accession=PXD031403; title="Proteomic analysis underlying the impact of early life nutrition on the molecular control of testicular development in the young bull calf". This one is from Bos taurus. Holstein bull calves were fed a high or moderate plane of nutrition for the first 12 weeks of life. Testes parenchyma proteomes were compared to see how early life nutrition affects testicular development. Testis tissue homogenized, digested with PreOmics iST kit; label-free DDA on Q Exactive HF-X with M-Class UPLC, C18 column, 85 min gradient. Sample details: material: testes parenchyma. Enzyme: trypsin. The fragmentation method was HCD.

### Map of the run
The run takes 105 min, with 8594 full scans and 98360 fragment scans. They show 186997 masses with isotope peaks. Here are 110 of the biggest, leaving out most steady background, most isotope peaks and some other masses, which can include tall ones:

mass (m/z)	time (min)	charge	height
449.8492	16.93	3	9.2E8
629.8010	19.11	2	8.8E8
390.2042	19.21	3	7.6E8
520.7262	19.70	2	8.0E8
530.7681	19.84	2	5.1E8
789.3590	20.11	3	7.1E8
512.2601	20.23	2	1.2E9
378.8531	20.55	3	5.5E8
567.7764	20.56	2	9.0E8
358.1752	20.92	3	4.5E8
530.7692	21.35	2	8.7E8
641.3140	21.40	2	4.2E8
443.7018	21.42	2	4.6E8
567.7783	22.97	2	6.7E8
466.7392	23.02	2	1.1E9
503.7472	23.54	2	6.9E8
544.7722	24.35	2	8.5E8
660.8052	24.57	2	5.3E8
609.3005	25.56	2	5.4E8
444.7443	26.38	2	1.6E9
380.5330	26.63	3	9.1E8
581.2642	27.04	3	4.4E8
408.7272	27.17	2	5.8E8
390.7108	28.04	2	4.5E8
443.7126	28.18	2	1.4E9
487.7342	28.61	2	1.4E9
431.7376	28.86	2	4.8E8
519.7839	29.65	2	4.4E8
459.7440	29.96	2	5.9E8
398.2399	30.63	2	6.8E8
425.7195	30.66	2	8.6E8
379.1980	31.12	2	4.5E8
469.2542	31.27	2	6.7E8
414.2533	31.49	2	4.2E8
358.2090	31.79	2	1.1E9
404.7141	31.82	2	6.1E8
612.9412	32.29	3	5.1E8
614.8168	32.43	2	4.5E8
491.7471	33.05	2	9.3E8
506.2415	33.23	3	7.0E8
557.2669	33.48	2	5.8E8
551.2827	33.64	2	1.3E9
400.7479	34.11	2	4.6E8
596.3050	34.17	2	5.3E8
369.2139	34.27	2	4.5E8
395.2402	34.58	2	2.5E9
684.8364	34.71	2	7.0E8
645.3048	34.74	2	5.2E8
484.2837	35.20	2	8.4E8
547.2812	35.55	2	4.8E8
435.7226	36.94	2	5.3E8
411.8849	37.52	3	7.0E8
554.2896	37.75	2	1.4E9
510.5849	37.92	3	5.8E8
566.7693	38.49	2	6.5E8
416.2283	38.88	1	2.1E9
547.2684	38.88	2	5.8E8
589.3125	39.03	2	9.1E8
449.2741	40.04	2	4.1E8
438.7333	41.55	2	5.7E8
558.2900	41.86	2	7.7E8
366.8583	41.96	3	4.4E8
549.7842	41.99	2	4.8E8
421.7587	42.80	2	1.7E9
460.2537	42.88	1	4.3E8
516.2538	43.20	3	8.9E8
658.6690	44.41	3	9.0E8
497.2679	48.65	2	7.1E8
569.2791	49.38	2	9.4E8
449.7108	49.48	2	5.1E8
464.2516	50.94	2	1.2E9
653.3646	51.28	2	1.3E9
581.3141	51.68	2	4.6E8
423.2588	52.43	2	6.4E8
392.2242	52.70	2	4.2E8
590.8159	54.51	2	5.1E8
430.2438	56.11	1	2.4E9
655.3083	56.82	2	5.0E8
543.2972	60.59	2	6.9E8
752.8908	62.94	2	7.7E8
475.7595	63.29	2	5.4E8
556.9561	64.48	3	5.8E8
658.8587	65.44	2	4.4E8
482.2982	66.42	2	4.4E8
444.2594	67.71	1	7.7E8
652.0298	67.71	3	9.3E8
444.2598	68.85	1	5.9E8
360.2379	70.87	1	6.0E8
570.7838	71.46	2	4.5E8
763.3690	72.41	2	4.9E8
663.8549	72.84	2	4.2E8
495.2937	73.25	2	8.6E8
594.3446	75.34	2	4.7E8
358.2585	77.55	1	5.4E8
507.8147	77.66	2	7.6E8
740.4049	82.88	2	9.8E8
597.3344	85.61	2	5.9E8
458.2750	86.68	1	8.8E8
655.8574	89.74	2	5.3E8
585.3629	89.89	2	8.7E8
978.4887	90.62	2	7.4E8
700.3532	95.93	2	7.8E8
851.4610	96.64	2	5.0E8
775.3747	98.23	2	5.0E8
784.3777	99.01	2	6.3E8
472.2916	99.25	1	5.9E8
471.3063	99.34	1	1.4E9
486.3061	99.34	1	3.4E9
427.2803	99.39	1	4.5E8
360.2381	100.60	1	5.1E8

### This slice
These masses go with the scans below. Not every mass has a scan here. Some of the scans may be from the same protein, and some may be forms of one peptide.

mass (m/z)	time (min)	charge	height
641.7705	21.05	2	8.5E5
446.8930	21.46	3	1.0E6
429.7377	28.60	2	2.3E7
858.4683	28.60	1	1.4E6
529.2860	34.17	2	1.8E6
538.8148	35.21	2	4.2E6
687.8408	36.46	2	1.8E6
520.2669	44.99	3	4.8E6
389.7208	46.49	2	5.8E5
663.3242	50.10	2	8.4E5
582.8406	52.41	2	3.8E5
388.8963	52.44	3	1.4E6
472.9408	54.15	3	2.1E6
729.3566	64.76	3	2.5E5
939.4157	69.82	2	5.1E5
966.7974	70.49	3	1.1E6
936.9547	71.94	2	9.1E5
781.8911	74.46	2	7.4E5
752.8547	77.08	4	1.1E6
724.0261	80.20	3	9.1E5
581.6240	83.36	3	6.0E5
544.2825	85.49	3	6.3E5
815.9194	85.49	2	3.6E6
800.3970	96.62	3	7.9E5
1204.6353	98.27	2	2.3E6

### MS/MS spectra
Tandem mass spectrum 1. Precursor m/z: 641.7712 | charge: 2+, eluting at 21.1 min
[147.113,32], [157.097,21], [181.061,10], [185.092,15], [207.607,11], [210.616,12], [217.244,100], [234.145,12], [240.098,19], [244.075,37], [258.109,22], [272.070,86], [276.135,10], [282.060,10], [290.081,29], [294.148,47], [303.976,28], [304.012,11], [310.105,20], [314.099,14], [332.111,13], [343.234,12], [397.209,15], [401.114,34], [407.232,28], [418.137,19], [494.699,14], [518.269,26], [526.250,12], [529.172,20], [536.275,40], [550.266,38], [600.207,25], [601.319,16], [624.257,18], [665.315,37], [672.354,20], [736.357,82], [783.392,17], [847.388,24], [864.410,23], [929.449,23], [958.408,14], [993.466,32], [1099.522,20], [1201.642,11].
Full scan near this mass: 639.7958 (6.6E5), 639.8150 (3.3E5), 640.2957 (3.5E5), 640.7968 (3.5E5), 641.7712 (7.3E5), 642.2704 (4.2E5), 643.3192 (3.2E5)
Proposed sequence: EC[+57.0215]EQAEEIM[+15.9949]K (almost certain, 99%)
From: N-myc-interactor (NMI, Q3ZCL3)
Explained peaks:
* 147.11 = y1+
* 294.15 = y2+
* 407.23 = y3+
* 536.28 = y4+
* 665.32 = y5+
* 736.36 = y6+
* 864.41 = y7+
* 993.47 = y8+
* 290.08 = b2+
* 276.14 = y2-H2O+
* 343.23 = y3-CH4SO+
* 518.27 = y4-H2O+
* 601.32 = y5-CH4SO+
* 672.35 = y6-CH4SO+
* 847.39 = y7-NH3+
* 272.07 = b2-H2O+
* 401.11 = b3-H2O+
* 529.17 = b4-H2O+
* 600.21 = b5-H2O+
* 240.10 = int. EQ-H2O
* 258.11 = int. EQ
* 418.14 = int. C[+57.0215]EQ

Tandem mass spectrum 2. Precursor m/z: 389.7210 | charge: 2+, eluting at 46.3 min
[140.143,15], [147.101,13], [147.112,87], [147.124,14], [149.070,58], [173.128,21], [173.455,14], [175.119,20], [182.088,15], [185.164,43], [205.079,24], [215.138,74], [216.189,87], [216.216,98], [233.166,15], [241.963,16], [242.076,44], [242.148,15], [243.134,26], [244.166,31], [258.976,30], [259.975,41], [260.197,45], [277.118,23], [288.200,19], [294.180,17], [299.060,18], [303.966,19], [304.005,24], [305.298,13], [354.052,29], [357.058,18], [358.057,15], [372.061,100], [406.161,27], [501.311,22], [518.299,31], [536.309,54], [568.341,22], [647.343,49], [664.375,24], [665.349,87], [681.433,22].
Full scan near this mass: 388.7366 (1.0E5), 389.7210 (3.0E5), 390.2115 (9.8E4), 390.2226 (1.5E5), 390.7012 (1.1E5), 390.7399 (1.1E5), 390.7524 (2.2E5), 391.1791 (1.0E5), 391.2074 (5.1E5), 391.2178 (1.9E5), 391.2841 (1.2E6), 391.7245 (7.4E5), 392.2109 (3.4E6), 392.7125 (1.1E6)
Proposed sequence: not identified

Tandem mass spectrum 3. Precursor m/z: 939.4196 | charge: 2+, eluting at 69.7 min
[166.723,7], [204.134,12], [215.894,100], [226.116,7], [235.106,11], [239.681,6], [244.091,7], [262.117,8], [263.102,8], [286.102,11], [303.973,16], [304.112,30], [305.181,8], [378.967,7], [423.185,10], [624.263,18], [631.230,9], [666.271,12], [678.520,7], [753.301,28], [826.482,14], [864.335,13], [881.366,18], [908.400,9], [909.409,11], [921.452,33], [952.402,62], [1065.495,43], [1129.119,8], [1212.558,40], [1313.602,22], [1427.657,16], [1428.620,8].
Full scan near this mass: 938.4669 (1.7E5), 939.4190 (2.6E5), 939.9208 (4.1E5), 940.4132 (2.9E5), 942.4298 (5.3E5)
Proposed sequence: unidentified

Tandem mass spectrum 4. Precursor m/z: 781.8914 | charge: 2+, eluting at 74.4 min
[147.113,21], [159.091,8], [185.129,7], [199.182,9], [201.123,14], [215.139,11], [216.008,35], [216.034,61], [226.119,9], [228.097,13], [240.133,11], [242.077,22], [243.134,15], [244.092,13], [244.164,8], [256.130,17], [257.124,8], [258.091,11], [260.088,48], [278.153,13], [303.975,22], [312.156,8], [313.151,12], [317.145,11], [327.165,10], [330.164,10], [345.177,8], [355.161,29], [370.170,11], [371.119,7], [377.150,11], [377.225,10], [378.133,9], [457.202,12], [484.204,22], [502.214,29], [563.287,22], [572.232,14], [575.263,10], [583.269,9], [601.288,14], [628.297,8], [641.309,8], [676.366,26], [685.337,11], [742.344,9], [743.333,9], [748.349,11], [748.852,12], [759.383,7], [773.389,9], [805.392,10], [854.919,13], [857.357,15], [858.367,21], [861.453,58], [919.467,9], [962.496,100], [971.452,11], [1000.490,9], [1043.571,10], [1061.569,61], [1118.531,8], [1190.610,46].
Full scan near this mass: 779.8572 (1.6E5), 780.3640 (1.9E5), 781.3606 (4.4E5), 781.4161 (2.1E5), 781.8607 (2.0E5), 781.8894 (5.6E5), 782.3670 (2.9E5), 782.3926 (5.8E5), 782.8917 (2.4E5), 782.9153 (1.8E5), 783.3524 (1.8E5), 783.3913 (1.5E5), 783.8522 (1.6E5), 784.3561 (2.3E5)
Proposed sequence: DGSLEVTGQLGEVMK (almost certain, 99%)
From: Lon protease homolog, mitochondrial (LONP1, Q59HJ6)
Explained peaks:
* 147.11 = y1+
* 278.15 = y2+
* 377.23 = y3+
* 563.29 = y5+
* 676.37 = y6+
* 861.45 = y8+
* 962.50 = y9+
* 1061.57 = y10+
* 1190.61 = y11+
* 260.09 = b3+
* 502.21 = b5+
* 601.29 = b6+
* 1000.49 = b10+
* 1043.57 = y10-H2O+
* 242.08 = b3-H2O+
* 355.16 = b4-H2O+
* 484.20 = b5-H2O+
* 583.27 = b6-H2O+
* 773.39 = precursor-NH3++
* 201.12 = int. SL
* 215.14 = int. LE-CO
* 243.13 = int. LE
* 312.16 = int. SLE-H2O
* 330.16 = int. SLE

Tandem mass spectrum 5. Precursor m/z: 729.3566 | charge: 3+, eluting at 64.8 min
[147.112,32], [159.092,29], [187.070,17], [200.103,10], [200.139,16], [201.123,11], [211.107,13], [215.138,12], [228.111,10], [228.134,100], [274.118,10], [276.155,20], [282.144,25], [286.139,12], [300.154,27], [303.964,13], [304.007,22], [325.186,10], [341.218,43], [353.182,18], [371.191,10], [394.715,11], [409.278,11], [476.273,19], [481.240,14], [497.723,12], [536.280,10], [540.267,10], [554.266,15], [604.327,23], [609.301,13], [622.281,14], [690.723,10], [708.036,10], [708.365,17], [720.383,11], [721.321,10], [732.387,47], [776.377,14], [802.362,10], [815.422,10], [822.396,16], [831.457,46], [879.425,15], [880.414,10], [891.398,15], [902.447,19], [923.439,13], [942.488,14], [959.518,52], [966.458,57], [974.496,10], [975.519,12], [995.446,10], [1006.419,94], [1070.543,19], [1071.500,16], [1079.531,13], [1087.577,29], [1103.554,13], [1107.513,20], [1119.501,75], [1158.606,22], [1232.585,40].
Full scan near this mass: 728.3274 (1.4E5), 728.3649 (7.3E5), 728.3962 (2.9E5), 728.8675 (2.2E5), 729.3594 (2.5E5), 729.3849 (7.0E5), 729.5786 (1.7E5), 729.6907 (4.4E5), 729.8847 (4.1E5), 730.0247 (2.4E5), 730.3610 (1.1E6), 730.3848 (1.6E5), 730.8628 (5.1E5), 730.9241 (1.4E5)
Proposed sequence: WSPTHEQQLISGSLDNM[+15.9949]VK (highly likely, 90%)
From: Ribosome biogenesis protein WDR12 (WDR12, Q0VC24)
Explained peaks:
* 147.11 = y1+
* 622.28 = y5+
* 822.40 = y7+
* 879.43 = y8+
* 966.46 = y9+
* 1079.53 = y10+
* 540.27 = y10++
* 274.12 = b2+
* 497.72 = b8++
* 1107.51 = b9+
* 554.27 = b9++
* 815.42 = y8-CH4SO+
* 159.09 = Imm-W

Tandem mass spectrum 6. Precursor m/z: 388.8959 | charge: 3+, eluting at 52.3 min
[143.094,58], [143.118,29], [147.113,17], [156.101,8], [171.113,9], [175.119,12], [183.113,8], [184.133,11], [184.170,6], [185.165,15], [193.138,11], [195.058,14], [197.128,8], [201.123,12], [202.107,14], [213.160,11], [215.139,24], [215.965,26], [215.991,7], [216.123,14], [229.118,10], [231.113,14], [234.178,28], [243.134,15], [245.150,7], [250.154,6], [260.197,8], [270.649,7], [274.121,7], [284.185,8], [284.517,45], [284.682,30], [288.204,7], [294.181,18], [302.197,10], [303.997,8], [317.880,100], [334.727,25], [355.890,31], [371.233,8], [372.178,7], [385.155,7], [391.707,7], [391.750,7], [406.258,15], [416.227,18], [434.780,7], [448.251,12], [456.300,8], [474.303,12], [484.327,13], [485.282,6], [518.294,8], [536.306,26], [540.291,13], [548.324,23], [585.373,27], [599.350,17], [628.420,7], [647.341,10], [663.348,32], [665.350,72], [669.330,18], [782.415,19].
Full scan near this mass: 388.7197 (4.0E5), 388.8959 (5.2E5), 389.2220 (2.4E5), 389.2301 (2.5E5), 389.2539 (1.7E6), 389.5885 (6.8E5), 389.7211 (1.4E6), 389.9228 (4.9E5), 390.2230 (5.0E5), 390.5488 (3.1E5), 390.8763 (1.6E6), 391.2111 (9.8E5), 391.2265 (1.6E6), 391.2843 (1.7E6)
Proposed sequence: AVVLLEHVER (highly likely, 90%)
From: Long-chain-fatty-acid--CoA ligase (ACSL6, A0A3Q1NEA4)
Explained peaks:
* 175.12 = y1+
* 540.29 = y4+
* 270.65 = y4++
* 669.33 = y5+
* 782.42 = y6+
* 391.71 = y6++
* 448.25 = y7++
* 171.11 = b2+
* 143.12 = a2+

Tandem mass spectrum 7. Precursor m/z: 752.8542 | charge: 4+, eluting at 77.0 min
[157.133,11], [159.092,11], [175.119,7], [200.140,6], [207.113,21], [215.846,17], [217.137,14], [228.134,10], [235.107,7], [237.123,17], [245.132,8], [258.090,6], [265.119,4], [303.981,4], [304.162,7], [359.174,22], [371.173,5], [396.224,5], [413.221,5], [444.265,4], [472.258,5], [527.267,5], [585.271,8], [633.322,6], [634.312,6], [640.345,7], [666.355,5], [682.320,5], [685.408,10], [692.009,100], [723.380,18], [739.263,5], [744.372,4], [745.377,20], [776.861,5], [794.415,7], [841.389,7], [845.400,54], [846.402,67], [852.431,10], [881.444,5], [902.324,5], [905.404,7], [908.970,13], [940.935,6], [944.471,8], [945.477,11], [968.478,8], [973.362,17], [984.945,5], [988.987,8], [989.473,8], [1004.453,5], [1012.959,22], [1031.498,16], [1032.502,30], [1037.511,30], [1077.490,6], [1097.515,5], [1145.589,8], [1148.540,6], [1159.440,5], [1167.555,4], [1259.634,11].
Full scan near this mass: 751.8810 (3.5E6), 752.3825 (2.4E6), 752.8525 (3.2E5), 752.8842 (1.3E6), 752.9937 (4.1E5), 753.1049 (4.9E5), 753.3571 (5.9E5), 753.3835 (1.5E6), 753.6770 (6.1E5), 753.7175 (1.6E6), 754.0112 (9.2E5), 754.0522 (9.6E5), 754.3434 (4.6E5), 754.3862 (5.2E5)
Proposed sequence: TYQGPQSLEEVC[+57.0215]VYHSGVPIFHEGM[+15.9949]K (about even, 60%); alternatively something unlisted (about even, 40%)
From: Cysteine and histidine-rich domain-containing protein 1 (CHORDC1, Q29RL2), if the peptide is right
Explained peaks:
* 1167.56 = y20++
* 265.12 = b2+
* 1004.45 = b9+
* 237.12 = a2+
Probably co-isolated: MINLSVPDTIDER/2 at m/z 751.88, with y1+ 175.12, b2+ 245.13, y2+ 304.16, b3+ 359.17, b4+ 472.26, y5+ 633.32, y7+ 845.40, y8+ 944.47, y9+ 1031.50

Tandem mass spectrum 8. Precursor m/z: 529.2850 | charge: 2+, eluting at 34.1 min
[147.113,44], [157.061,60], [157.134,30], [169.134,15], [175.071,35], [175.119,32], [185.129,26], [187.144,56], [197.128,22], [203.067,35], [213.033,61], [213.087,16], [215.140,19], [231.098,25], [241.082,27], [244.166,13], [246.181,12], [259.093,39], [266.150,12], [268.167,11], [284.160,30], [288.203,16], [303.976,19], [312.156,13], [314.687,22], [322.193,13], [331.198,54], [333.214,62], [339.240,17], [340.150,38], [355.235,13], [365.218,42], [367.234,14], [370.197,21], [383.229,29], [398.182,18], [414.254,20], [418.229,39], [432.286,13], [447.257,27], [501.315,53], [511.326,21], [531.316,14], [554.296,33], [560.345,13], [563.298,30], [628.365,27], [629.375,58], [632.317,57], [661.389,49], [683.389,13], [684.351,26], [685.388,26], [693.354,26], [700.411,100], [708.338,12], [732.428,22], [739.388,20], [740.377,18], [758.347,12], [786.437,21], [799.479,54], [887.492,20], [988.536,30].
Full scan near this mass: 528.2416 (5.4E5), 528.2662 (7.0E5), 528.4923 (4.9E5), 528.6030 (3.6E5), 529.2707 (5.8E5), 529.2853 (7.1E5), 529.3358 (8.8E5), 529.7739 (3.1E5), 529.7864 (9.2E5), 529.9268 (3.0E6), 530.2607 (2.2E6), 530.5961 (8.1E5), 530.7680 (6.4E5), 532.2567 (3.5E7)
Proposed sequence: EEVAQNVIR (almost certain, 99%)
From: N-myc-interactor (NMI, Q3ZCL3)
Explained peaks:
* 175.12 = y1+
* 288.20 = y2+
* 501.32 = y4+
* 629.38 = y5+
* 700.41 = y6+
* 799.48 = y7+
* 259.09 = b2+
* 683.39 = y6-NH3+
* 241.08 = b2-H2O+
* 340.15 = b3-H2O+
* 231.10 = a2+
Probably co-isolated: SDPYHTTTGPLSPSK/3 at m/z 529.93, with y1+ 147.11, b2+ 203.07, y3+ 331.20, y4+ 418.23, y5+ 531.32, y6+ 628.37, y7+ 685.39, y8+ 786.44, y10+ 988.54

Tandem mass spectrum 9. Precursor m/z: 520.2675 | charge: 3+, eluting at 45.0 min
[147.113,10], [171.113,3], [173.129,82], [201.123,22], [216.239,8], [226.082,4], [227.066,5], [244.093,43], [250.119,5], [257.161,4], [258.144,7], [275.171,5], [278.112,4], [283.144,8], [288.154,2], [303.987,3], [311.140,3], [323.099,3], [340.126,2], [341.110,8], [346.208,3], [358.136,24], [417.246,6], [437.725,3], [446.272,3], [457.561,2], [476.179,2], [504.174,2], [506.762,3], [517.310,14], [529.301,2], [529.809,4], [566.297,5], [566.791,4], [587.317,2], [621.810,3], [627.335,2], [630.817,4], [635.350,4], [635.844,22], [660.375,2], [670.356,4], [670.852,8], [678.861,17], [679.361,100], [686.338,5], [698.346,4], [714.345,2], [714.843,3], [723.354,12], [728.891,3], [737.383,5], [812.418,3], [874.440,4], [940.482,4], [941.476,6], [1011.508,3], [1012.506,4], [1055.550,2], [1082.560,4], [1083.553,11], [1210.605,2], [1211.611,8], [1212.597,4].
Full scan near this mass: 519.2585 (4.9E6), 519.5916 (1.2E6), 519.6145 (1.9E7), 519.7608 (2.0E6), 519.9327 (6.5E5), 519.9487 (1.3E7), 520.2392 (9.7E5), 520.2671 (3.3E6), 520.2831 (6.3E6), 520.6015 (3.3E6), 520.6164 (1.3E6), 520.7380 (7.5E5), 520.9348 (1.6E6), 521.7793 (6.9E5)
Proposed sequence: LGQESGLHSFEQVK (more likely than not, 70%); alternatively LGQESGLHSFEVQK (less likely, 20%)
From: Long-chain-fatty-acid--CoA ligase (ACSL6, A0A3Q1NEA4), if the peptide is right
Explained peaks, assuming the first:
* 147.11 = y1+
* 737.38 = y6+
* 874.44 = y7+
* 437.73 = y7++
* 566.30 = y10++
* 630.82 = y11++
* 723.35 = y13++
* 171.11 = b2+
* 621.81 = y11-H2O++
* 686.34 = y12-NH3++
* 714.35 = y13-H2O++
* 714.84 = y13-NH3++

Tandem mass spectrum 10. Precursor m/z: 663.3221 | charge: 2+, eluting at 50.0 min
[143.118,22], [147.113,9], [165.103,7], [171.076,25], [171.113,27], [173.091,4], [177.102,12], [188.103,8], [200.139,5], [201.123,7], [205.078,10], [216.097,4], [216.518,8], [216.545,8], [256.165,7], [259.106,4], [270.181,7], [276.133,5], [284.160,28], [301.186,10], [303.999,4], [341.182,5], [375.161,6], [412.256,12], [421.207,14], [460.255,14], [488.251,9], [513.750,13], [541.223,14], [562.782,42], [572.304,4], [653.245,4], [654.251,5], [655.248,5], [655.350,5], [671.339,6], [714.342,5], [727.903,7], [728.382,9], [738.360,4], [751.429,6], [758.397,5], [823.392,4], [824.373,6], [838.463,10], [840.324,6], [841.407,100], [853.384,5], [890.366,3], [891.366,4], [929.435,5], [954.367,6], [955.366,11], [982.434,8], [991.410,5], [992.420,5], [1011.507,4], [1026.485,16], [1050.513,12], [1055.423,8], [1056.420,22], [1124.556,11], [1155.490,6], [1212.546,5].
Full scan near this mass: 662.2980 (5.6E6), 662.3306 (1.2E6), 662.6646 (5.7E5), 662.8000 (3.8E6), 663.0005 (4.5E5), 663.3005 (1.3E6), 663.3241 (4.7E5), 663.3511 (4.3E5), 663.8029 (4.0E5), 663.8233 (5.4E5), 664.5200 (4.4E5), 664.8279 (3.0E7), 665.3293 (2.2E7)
Proposed sequence: IGEPSQYFQEK (almost certain, 99%)
From: Ribonuclease L (RNASEL, A5H027)
Explained peaks:
* 147.11 = y1+
* 714.34 = y5+
* 929.44 = y7+
* 1026.49 = y8+
* 513.75 = y8++
* 1212.55 = y10+
* 171.11 = b2+
* 143.12 = a2+

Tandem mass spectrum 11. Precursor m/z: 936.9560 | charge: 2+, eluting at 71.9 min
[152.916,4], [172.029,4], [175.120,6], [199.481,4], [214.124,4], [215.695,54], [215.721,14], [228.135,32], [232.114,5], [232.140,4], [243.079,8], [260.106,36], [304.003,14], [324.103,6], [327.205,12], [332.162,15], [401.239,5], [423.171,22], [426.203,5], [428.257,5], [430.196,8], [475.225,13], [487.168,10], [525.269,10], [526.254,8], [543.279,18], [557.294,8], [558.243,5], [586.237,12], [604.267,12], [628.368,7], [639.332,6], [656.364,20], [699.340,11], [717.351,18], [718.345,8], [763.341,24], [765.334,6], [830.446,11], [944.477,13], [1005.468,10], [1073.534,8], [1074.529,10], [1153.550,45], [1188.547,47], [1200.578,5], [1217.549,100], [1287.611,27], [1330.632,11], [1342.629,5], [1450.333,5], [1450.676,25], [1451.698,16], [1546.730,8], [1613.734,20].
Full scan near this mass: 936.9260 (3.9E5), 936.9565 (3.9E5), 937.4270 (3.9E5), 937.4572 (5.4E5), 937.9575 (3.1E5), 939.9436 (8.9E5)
Proposed sequence: INVTDIPDELPESQM[+15.9949]R (almost certain, 99%)
From: N-myc-interactor (NMI, Q3ZCL3)
Explained peaks:
* 175.12 = y1+
* 763.34 = y6+
* 1005.47 = y8+
* 1217.55 = y10+
* 1330.63 = y11+
* 1546.73 = y13+
* 228.14 = b2+
* 327.21 = b3+
* 428.26 = b4+
* 543.28 = b5+
* 656.36 = b6+
* 699.34 = y6-CH4SO+
* 1153.55 = y10-CH4SO+
* 765.33 = y13-NH3++
* 525.27 = b5-H2O+
* 526.25 = b5-NH3+
* 639.33 = b6-NH3+
* 628.37 = a6+
* 430.20 = int. NVTD

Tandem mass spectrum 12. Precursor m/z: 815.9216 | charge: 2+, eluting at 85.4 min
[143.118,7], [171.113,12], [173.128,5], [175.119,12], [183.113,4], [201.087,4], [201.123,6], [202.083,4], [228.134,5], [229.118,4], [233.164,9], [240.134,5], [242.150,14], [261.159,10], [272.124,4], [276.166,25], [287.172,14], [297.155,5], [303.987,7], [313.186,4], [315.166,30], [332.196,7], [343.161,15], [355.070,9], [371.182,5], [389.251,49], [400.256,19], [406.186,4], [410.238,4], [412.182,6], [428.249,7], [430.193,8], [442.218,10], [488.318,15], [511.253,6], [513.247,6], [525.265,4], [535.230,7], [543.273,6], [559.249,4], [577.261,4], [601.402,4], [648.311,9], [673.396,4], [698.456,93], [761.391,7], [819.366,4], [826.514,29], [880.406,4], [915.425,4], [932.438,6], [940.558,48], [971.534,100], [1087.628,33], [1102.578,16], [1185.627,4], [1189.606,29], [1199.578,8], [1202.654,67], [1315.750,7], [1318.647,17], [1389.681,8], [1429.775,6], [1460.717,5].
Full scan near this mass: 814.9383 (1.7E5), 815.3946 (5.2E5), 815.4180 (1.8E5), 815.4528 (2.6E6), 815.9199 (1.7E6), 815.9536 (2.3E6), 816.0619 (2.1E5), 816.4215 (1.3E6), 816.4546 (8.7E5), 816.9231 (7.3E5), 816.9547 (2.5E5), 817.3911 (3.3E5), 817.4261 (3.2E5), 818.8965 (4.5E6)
Proposed sequence: VAAAESMPLLLEC[+57.0215]AR (almost certain, 99%)
From: Importin 5 (IPO5, A0ABI0P597)
Explained peaks:
* 175.12 = y1+
* 406.19 = y3+
* 535.23 = y4+
* 648.31 = y5+
* 761.39 = y6+
* 971.53 = y8+
* 1102.58 = y9+
* 1189.61 = y10+
* 1318.65 = y11+
* 1389.68 = y12+
* 1460.72 = y13+
* 171.11 = b2+
* 242.15 = b3+
* 313.19 = b4+
* 543.27 = y9-NH3++
* 511.25 = b6-H2O+
* 143.12 = a2+
* 272.12 = int. AAE
* 343.16 = int. AAAE
Probably co-isolated: LSGGIDFNQPLVITR/2 at m/z 815.45, with b2+ 201.12, y2+ 276.17, b4+ 315.17, y3+ 389.25, b5+ 428.25, y4+ 488.32, y5+ 601.40, y6+ 698.46, y7+ 826.51, y8+ 940.56, y9+ 1087.63, y10+ 1202.65, y13+ 1429.78

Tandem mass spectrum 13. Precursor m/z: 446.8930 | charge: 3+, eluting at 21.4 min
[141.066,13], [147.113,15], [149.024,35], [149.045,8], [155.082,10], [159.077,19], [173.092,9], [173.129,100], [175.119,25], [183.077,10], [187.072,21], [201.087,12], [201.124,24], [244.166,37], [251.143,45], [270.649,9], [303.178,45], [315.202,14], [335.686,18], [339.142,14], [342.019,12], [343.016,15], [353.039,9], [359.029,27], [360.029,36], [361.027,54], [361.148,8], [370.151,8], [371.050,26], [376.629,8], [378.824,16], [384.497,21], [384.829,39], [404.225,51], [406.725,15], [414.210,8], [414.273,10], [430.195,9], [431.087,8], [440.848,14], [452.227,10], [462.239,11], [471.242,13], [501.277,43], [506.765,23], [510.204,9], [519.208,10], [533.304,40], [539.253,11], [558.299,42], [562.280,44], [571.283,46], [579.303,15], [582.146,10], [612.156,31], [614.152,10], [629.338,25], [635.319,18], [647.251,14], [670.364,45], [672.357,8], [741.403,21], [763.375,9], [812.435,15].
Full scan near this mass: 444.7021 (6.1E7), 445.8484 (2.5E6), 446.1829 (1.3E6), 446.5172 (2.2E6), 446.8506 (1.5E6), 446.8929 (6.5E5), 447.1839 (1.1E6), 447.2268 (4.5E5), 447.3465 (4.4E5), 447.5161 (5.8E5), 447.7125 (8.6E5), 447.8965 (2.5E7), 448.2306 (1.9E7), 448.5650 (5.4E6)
Proposed sequence: SNHISQEEVAPK (highly likely, 90%)
From: Ubiquitin carboxyl-terminal hydrolase 16 (USP16, Q08DA3)
Explained peaks:
* 147.11 = y1+
* 244.17 = y2+
* 315.20 = y3+
* 414.27 = y4+
* 672.36 = y6+
* 339.14 = b3+
* 452.23 = b4+
* 539.25 = b5+

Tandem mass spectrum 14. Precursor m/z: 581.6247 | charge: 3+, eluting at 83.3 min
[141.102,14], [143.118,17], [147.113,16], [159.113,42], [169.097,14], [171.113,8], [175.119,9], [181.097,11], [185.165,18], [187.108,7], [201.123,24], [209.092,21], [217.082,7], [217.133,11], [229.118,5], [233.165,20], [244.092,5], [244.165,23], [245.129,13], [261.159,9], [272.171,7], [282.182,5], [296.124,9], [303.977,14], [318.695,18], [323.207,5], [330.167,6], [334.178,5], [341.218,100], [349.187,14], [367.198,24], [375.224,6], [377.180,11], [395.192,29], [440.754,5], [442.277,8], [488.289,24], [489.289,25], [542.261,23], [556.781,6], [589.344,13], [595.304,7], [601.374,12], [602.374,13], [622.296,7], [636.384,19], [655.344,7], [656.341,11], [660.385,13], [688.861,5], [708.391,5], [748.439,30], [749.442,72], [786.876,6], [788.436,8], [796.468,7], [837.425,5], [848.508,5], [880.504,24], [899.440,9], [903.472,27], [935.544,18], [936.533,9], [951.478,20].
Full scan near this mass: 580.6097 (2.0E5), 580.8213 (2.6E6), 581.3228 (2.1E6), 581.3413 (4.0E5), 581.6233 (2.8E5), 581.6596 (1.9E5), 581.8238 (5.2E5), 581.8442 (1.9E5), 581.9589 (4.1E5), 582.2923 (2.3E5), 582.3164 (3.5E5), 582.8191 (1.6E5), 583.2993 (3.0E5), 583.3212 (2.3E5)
Proposed sequence: GLTDLMNVC[+57.0215]QHVLDK (highly likely, 90%)
From: DNA-directed RNA polymerases I and III subunit RPAC2 (POLR1D, Q1RMG8)
Explained peaks:
* 147.11 = y1+
* 375.22 = y3+
* 899.44 = y7+
* 556.78 = y9++
* 622.30 = y10++
* 786.88 = y13++
* 171.11 = b2+
* 143.12 = a2+
* 244.17 = a3+
Probably co-isolated: LFDQAFGLPR/2 at m/z 582.31, with y1+ 175.12, b2+ 261.16, y2+ 272.17, y4+ 442.28, y5+ 589.34, y6+ 660.39, y7+ 788.44, y8+ 903.47

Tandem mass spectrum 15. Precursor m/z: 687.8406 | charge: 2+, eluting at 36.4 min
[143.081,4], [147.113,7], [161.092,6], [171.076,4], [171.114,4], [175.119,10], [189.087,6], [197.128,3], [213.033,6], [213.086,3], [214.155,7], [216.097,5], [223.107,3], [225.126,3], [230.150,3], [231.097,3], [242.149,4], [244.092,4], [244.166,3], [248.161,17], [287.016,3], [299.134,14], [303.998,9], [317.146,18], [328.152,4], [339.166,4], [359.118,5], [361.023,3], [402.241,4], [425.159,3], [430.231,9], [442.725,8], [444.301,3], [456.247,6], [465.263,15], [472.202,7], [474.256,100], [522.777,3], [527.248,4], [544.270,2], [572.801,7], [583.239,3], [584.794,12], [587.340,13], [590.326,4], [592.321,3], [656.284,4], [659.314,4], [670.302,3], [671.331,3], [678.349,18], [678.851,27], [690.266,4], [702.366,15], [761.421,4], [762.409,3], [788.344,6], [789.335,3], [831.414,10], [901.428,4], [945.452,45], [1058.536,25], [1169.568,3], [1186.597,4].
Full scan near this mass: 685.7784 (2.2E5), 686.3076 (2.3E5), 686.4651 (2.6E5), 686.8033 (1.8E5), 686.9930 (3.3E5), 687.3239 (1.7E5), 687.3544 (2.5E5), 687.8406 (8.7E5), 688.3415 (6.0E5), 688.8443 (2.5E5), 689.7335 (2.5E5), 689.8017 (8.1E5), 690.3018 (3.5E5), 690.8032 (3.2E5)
Proposed sequence: TSQINEDIPETK (almost certain, 99%)
From: N-myc-interactor (NMI, Q3ZCL3)
Explained peaks:
* 147.11 = y1+
* 248.16 = y2+
* 474.26 = y4+
* 587.34 = y5+
* 702.37 = y6+
* 831.41 = y7+
* 945.45 = y8+
* 1058.54 = y9+
* 1186.60 = y10+
* 189.09 = b2+
* 317.15 = b3+
* 430.23 = b4+
* 544.27 = b5+
* 788.34 = b7+
* 901.43 = b8+
* 230.15 = y2-H2O+
* 456.25 = y4-H2O+
* 1169.57 = y10-NH3+
* 584.79 = y10-H2O++
* 171.08 = b2-H2O+
* 299.13 = b3-H2O+
* 527.25 = b5-NH3+
* 656.28 = b6-NH3+
* 161.09 = a2+
* 213.09 = int. ET-H2O
* 214.16 = int. QI-CO
* 216.10 = int. SQ
* 231.10 = int. ET
* 242.15 = int. QI
* 244.09 = int. NE
* 328.15 = int. PET
* 359.12 = int. NED
* 472.20 = int. INED

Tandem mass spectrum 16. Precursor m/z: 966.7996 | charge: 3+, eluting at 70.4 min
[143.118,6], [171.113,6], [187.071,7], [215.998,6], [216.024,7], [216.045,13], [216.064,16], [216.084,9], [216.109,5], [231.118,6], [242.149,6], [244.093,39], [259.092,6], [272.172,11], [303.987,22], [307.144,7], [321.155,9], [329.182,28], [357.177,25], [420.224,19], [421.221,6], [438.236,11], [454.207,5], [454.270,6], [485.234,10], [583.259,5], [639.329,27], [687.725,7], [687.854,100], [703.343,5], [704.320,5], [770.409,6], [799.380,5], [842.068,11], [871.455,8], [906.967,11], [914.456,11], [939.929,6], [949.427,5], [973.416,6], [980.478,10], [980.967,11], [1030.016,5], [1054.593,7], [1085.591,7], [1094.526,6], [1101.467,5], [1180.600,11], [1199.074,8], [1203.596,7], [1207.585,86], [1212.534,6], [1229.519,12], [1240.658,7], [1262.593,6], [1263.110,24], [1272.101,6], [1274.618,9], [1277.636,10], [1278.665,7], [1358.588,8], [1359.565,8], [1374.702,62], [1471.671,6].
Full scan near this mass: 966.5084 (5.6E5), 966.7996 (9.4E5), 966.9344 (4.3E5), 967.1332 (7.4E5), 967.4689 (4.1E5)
Proposed sequence: DAGIQPEEVSYINAHATSTPLGDAAENK (highly likely, 90%)
From: 3-oxoacyl-[acyl-carrier-protein] synthase, mitochondrial (OXSM, Q0VCA7)
Explained peaks:
* 231.12 = y4++
* 704.32 = y7+
* 914.46 = y9+
* 1203.60 = y12+
* 1274.62 = y13+
* 980.48 = y19++
* 1030.02 = y20++
* 1094.53 = y21++
* 1207.59 = y23++
* 187.07 = b2+
* 244.09 = b3+
* 357.18 = b4+
* 485.23 = b5+
* 799.38 = y8-H2O+
* 1199.07 = y23-NH3++
* 1262.59 = y24-H2O++
* 1263.11 = y24-NH3++
* 329.18 = a4+
* 242.15 = int. AGI

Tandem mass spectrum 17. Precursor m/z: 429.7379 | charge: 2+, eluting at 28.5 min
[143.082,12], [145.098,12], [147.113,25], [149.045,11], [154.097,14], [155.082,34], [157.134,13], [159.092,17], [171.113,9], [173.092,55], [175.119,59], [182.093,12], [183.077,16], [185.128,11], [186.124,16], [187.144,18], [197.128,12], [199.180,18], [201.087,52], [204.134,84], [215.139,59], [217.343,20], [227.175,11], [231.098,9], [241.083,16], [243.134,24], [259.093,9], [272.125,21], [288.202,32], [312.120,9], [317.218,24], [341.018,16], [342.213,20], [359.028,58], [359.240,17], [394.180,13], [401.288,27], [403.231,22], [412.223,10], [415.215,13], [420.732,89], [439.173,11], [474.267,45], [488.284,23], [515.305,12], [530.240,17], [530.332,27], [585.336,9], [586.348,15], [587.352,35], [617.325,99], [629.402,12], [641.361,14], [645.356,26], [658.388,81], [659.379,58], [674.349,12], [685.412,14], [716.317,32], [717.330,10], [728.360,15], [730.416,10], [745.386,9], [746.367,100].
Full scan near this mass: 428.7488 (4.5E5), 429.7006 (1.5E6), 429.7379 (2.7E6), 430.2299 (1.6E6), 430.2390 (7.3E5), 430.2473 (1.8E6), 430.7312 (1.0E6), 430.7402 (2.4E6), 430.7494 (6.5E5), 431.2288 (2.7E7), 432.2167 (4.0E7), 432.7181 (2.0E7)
Proposed sequence: AEALAVER (highly likely, 95%)
From: Lon protease homolog, mitochondrial (LONP1, Q59HJ6)
Explained peaks:
* 175.12 = y1+
* 403.23 = y3+
* 474.27 = y4+
* 587.35 = y5+
* 658.39 = y6+
* 201.09 = b2+
* 272.13 = b3+
* 641.36 = y6-NH3+
* 183.08 = b2-H2O+
* 173.09 = a2+
* 420.73 = precursor-H2O++

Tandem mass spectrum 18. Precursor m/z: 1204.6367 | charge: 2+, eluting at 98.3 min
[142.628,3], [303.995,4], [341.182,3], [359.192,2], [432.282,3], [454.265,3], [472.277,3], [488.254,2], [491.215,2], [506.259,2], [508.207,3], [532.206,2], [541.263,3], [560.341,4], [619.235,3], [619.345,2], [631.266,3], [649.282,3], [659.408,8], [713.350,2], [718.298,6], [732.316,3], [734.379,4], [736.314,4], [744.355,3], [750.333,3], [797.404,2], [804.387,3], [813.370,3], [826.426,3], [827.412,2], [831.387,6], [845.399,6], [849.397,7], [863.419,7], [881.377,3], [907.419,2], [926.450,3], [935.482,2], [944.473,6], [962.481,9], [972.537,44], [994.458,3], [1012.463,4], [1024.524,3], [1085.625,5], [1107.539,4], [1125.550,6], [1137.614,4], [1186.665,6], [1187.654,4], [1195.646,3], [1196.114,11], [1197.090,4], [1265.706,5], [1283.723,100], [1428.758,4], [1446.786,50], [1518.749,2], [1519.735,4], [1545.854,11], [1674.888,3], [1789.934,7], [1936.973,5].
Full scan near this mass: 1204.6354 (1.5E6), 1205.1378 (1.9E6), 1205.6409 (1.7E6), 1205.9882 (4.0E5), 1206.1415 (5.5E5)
Proposed sequence: LLSSAFDEVYPTLPTDVQTAIK (almost certain, 99%)
From: Importin 5 (IPO5, A0ABI0P597)
Explained peaks:
* 432.28 = y4+
* 560.34 = y5+
* 659.41 = y6+
* 972.54 = y9+
* 1085.63 = y10+
* 1186.67 = y11+
* 1283.72 = y12+
* 1446.79 = y13+
* 1545.85 = y14+
* 1674.89 = y15+
* 1789.93 = y16+
* 1936.97 = y17+
* 472.28 = b5+
* 619.35 = b6+
* 734.38 = b7+
* 863.42 = b8+
* 962.48 = b9+
* 1125.55 = b10+
* 1265.71 = y12-H2O+
* 1428.76 = y13-H2O+
* 454.27 = b5-H2O+
* 845.40 = b8-H2O+
* 944.47 = b9-H2O+
* 1107.54 = b10-H2O+
* 1195.65 = precursor-H2O++
* 1196.11 = precursor-NH3++
* 359.19 = int. LSSA
* 491.22 = int. FDEV
* 541.26 = int. PTDVQ

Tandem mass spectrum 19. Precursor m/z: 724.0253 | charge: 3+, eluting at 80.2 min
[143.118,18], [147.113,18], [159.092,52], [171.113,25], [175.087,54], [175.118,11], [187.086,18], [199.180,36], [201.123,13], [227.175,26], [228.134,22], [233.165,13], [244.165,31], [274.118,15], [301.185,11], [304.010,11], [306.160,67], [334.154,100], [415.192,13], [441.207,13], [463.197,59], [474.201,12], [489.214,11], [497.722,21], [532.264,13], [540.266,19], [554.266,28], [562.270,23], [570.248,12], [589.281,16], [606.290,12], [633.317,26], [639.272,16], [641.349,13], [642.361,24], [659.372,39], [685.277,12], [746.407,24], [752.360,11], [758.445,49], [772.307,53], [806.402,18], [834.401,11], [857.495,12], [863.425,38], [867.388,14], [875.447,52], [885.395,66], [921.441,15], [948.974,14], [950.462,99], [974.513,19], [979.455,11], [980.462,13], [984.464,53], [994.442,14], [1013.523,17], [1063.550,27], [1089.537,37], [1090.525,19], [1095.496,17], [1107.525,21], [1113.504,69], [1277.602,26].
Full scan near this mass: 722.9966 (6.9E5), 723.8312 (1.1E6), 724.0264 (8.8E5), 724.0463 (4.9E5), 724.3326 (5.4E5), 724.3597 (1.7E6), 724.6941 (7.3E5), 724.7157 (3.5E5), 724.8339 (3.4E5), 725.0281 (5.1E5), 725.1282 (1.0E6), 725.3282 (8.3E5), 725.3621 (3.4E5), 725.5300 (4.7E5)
Against scan 5, the neutral mass is about 15.99 Da lighter. Shared peaks include that scan's b2+, b8++, b9+, b9++ and y1+. Moved by the same mass: scan 5's y5+ to 606.29, y7+ to 806.40, y8+ to 863.43, y9+ to 950.46, y10+ to 1063.55.
Proposed sequence: WSPTHEQQLISGSLDNMVK (highly likely, 90%)
From: Ribosome biogenesis protein WDR12 (WDR12, Q0VC24)
Explained peaks:
* 147.11 = y1+
* 606.29 = y5+
* 806.40 = y7+
* 863.43 = y8+
* 950.46 = y9+
* 1063.55 = y10+
* 948.97 = y17++
* 274.12 = b2+
* 994.44 = b8+
* 497.72 = b8++
* 1107.53 = b9+
* 554.27 = b9++
* 489.21 = b8-NH3++
* 159.09 = Imm-W
Probably co-isolated: VAGMDVELTVEER/2 at m/z 724.36, with b2+ 171.11, y1+ 175.12, b3+ 228.13, b5+ 474.20, y5+ 633.32, y6+ 746.41, y7+ 875.45, y8+ 974.51, y9+ 1089.54, y11+ 1277.60

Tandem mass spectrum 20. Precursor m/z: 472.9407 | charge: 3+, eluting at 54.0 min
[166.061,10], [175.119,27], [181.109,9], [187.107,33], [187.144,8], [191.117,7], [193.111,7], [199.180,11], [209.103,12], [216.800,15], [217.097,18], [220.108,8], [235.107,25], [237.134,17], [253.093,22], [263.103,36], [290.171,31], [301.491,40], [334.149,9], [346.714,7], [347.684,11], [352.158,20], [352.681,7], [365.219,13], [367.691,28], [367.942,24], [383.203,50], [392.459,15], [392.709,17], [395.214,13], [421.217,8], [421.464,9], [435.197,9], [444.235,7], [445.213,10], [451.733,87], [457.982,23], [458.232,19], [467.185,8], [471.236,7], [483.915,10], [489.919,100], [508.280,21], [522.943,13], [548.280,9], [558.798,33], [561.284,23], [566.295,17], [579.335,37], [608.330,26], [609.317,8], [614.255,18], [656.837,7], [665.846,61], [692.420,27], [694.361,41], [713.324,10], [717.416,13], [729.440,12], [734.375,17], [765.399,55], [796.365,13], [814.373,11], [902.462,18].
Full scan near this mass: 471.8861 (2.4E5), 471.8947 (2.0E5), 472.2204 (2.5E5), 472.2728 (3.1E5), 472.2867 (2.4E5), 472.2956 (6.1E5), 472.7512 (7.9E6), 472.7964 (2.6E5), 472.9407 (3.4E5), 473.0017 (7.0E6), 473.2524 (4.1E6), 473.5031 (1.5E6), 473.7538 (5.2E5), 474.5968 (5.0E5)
Proposed sequence: VVRNAGQIAGYLR (highly likely, 90%)
From: Schlafen family member 11 (SLFN11, E1B9R8)
Explained peaks:
* 175.12 = y1+
* 579.34 = y5+
* 290.17 = y5++
* 692.42 = y6+
* 346.71 = y6++

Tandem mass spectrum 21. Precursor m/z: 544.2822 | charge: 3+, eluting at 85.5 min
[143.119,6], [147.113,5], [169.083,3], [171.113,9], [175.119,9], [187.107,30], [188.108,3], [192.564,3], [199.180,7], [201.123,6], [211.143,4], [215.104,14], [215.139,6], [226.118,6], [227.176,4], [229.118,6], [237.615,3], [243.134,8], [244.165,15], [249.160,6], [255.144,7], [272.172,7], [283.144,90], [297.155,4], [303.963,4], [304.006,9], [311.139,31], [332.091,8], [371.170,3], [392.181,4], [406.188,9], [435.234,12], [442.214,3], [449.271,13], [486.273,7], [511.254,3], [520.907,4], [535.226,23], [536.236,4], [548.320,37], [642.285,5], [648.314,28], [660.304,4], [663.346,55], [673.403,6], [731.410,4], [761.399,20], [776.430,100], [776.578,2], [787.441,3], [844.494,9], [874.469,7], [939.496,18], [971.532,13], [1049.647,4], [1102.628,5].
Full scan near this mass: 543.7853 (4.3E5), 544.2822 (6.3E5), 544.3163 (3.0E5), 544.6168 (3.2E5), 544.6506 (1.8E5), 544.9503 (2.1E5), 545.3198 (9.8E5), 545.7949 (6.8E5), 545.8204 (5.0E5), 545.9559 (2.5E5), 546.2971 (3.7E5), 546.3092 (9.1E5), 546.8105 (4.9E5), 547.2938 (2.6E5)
Same neutral mass as scan 12, in a different charge state and at about the same time. Shared peaks include scan 12's b2+, y1+, y3+, y4+, y5+, y6+ and y8+.
Proposed sequence: VAAAESMPLLLEC[+57.0215]AR (almost certain, 99%)
From: Importin 5 (IPO5, A0ABI0P597)
Explained peaks:
* 175.12 = y1+
* 406.19 = y3+
* 535.23 = y4+
* 648.31 = y5+
* 761.40 = y6+
* 971.53 = y8+
* 486.27 = y8++
* 171.11 = b2+
* 660.30 = b7+
* 511.25 = b6-H2O+
* 642.29 = b7-H2O+
* 143.12 = a2+
Probably co-isolated: FYLDLYPR/2 at m/z 543.79, with y2+ 272.17, b2+ 311.14, y3+ 435.23, y4+ 548.32, y5+ 663.35, y6+ 776.43, y7+ 939.50

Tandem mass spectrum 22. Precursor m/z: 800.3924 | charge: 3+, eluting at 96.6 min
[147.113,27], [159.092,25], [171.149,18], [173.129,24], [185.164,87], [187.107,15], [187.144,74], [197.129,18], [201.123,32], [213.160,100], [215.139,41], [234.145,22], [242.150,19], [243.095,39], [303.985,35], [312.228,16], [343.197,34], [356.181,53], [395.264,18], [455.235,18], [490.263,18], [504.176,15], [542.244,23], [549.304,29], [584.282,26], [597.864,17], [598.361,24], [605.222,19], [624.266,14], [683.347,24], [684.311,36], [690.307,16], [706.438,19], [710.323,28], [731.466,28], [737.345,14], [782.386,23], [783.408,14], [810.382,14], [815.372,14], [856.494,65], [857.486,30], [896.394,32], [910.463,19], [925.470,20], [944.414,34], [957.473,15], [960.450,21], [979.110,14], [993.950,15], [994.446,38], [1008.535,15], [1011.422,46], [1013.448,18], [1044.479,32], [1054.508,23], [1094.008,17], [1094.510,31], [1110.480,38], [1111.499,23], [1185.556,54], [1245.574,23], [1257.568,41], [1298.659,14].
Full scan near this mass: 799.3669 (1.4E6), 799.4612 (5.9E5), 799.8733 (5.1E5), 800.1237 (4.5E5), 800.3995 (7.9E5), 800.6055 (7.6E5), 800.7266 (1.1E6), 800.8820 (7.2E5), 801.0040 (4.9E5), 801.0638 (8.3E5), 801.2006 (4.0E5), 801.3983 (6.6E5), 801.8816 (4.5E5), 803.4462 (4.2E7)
Proposed sequence: VLVTVEEDDTIMEELVENHGK (almost certain, 99%)
From: N-acetylneuraminate-9-phosphate synthase (NANS, Q1RMX7)
Explained peaks:
* 147.11 = y1+
* 455.24 = y4+
* 584.28 = y5+
* 683.35 = y6+
* 925.47 = y8+
* 1054.51 = y9+
* 1185.56 = y10+
* 815.37 = y14++
* 944.41 = y16++
* 993.95 = y17++
* 1044.48 = y18++
* 1094.01 = y19++
* 213.16 = b2+
* 312.23 = b3+
* 187.11 = y2-NH3+
* 395.26 = b4-H2O+
* 185.16 = a2+
* 1094.51 = y19++ isotope

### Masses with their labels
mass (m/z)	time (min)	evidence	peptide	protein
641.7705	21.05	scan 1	EC[+57.0215]EQAEEIM[+15.9949]K	NMI
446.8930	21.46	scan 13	SNHISQEEVAPK	USP16
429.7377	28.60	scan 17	AEALAVER	LONP1
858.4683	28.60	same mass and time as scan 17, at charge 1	AEALAVER	LONP1
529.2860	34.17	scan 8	EEVAQNVIR	NMI
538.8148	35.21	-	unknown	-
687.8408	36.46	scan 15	TSQINEDIPETK	NMI
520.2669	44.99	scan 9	LGQESGLHSFEQVK (uncertain)	ACSL6, if the peptide is right
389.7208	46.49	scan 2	unknown	-
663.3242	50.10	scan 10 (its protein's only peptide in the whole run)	IGEPSQYFQEK	RNASEL (rests on one peptide)
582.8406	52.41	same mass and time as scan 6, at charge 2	AVVLLEHVER	ACSL6
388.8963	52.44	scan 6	AVVLLEHVER	ACSL6
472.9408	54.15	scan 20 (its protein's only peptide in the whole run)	VVRNAGQIAGYLR	SLFN11 (rests on one peptide)
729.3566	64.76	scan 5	WSPTHEQQLISGSLDNM[+15.9949]VK	WDR12
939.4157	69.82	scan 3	unknown	-
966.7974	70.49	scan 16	DAGIQPEEVSYINAHATSTPLGDAAENK	OXSM
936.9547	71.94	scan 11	INVTDIPDELPESQM[+15.9949]R	NMI
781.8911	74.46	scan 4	DGSLEVTGQLGEVMK	LONP1
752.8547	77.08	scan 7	TYQGPQSLEEVC[+57.0215]VYHSGVPIFHEGM[+15.9949]K (uncertain)	CHORDC1, if the peptide is right
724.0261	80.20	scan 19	WSPTHEQQLISGSLDNMVK	WDR12
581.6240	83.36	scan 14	GLTDLMNVC[+57.0215]QHVLDK	POLR1D
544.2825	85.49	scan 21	VAAAESMPLLLEC[+57.0215]AR	IPO5
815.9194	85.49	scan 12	VAAAESMPLLLEC[+57.0215]AR	IPO5
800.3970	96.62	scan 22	VLVTVEEDDTIMEELVENHGK	NANS
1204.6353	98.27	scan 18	LLSSAFDEVYPTLPTDVQTAIK	IPO5

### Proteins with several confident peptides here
- Scans 1, 8, 11 and 15: 4 peptides of N-myc-interactor (NMI, Q3ZCL3). These scans cover residues 14-23, 58-69, 113-121 and 160-175 of its 309 residues.
- Scans 4 and 17: 2 peptides of Lon protease homolog, mitochondrial (LONP1, Q59HJ6). These scans cover residues 799-813 and 954-961 of its 961 residues.
- Scans 12, 18 and 21: 2 peptides of Importin 5 (IPO5, A0ABI0P597). These scans cover residues 69-90 and 721-735 of its 1097 residues.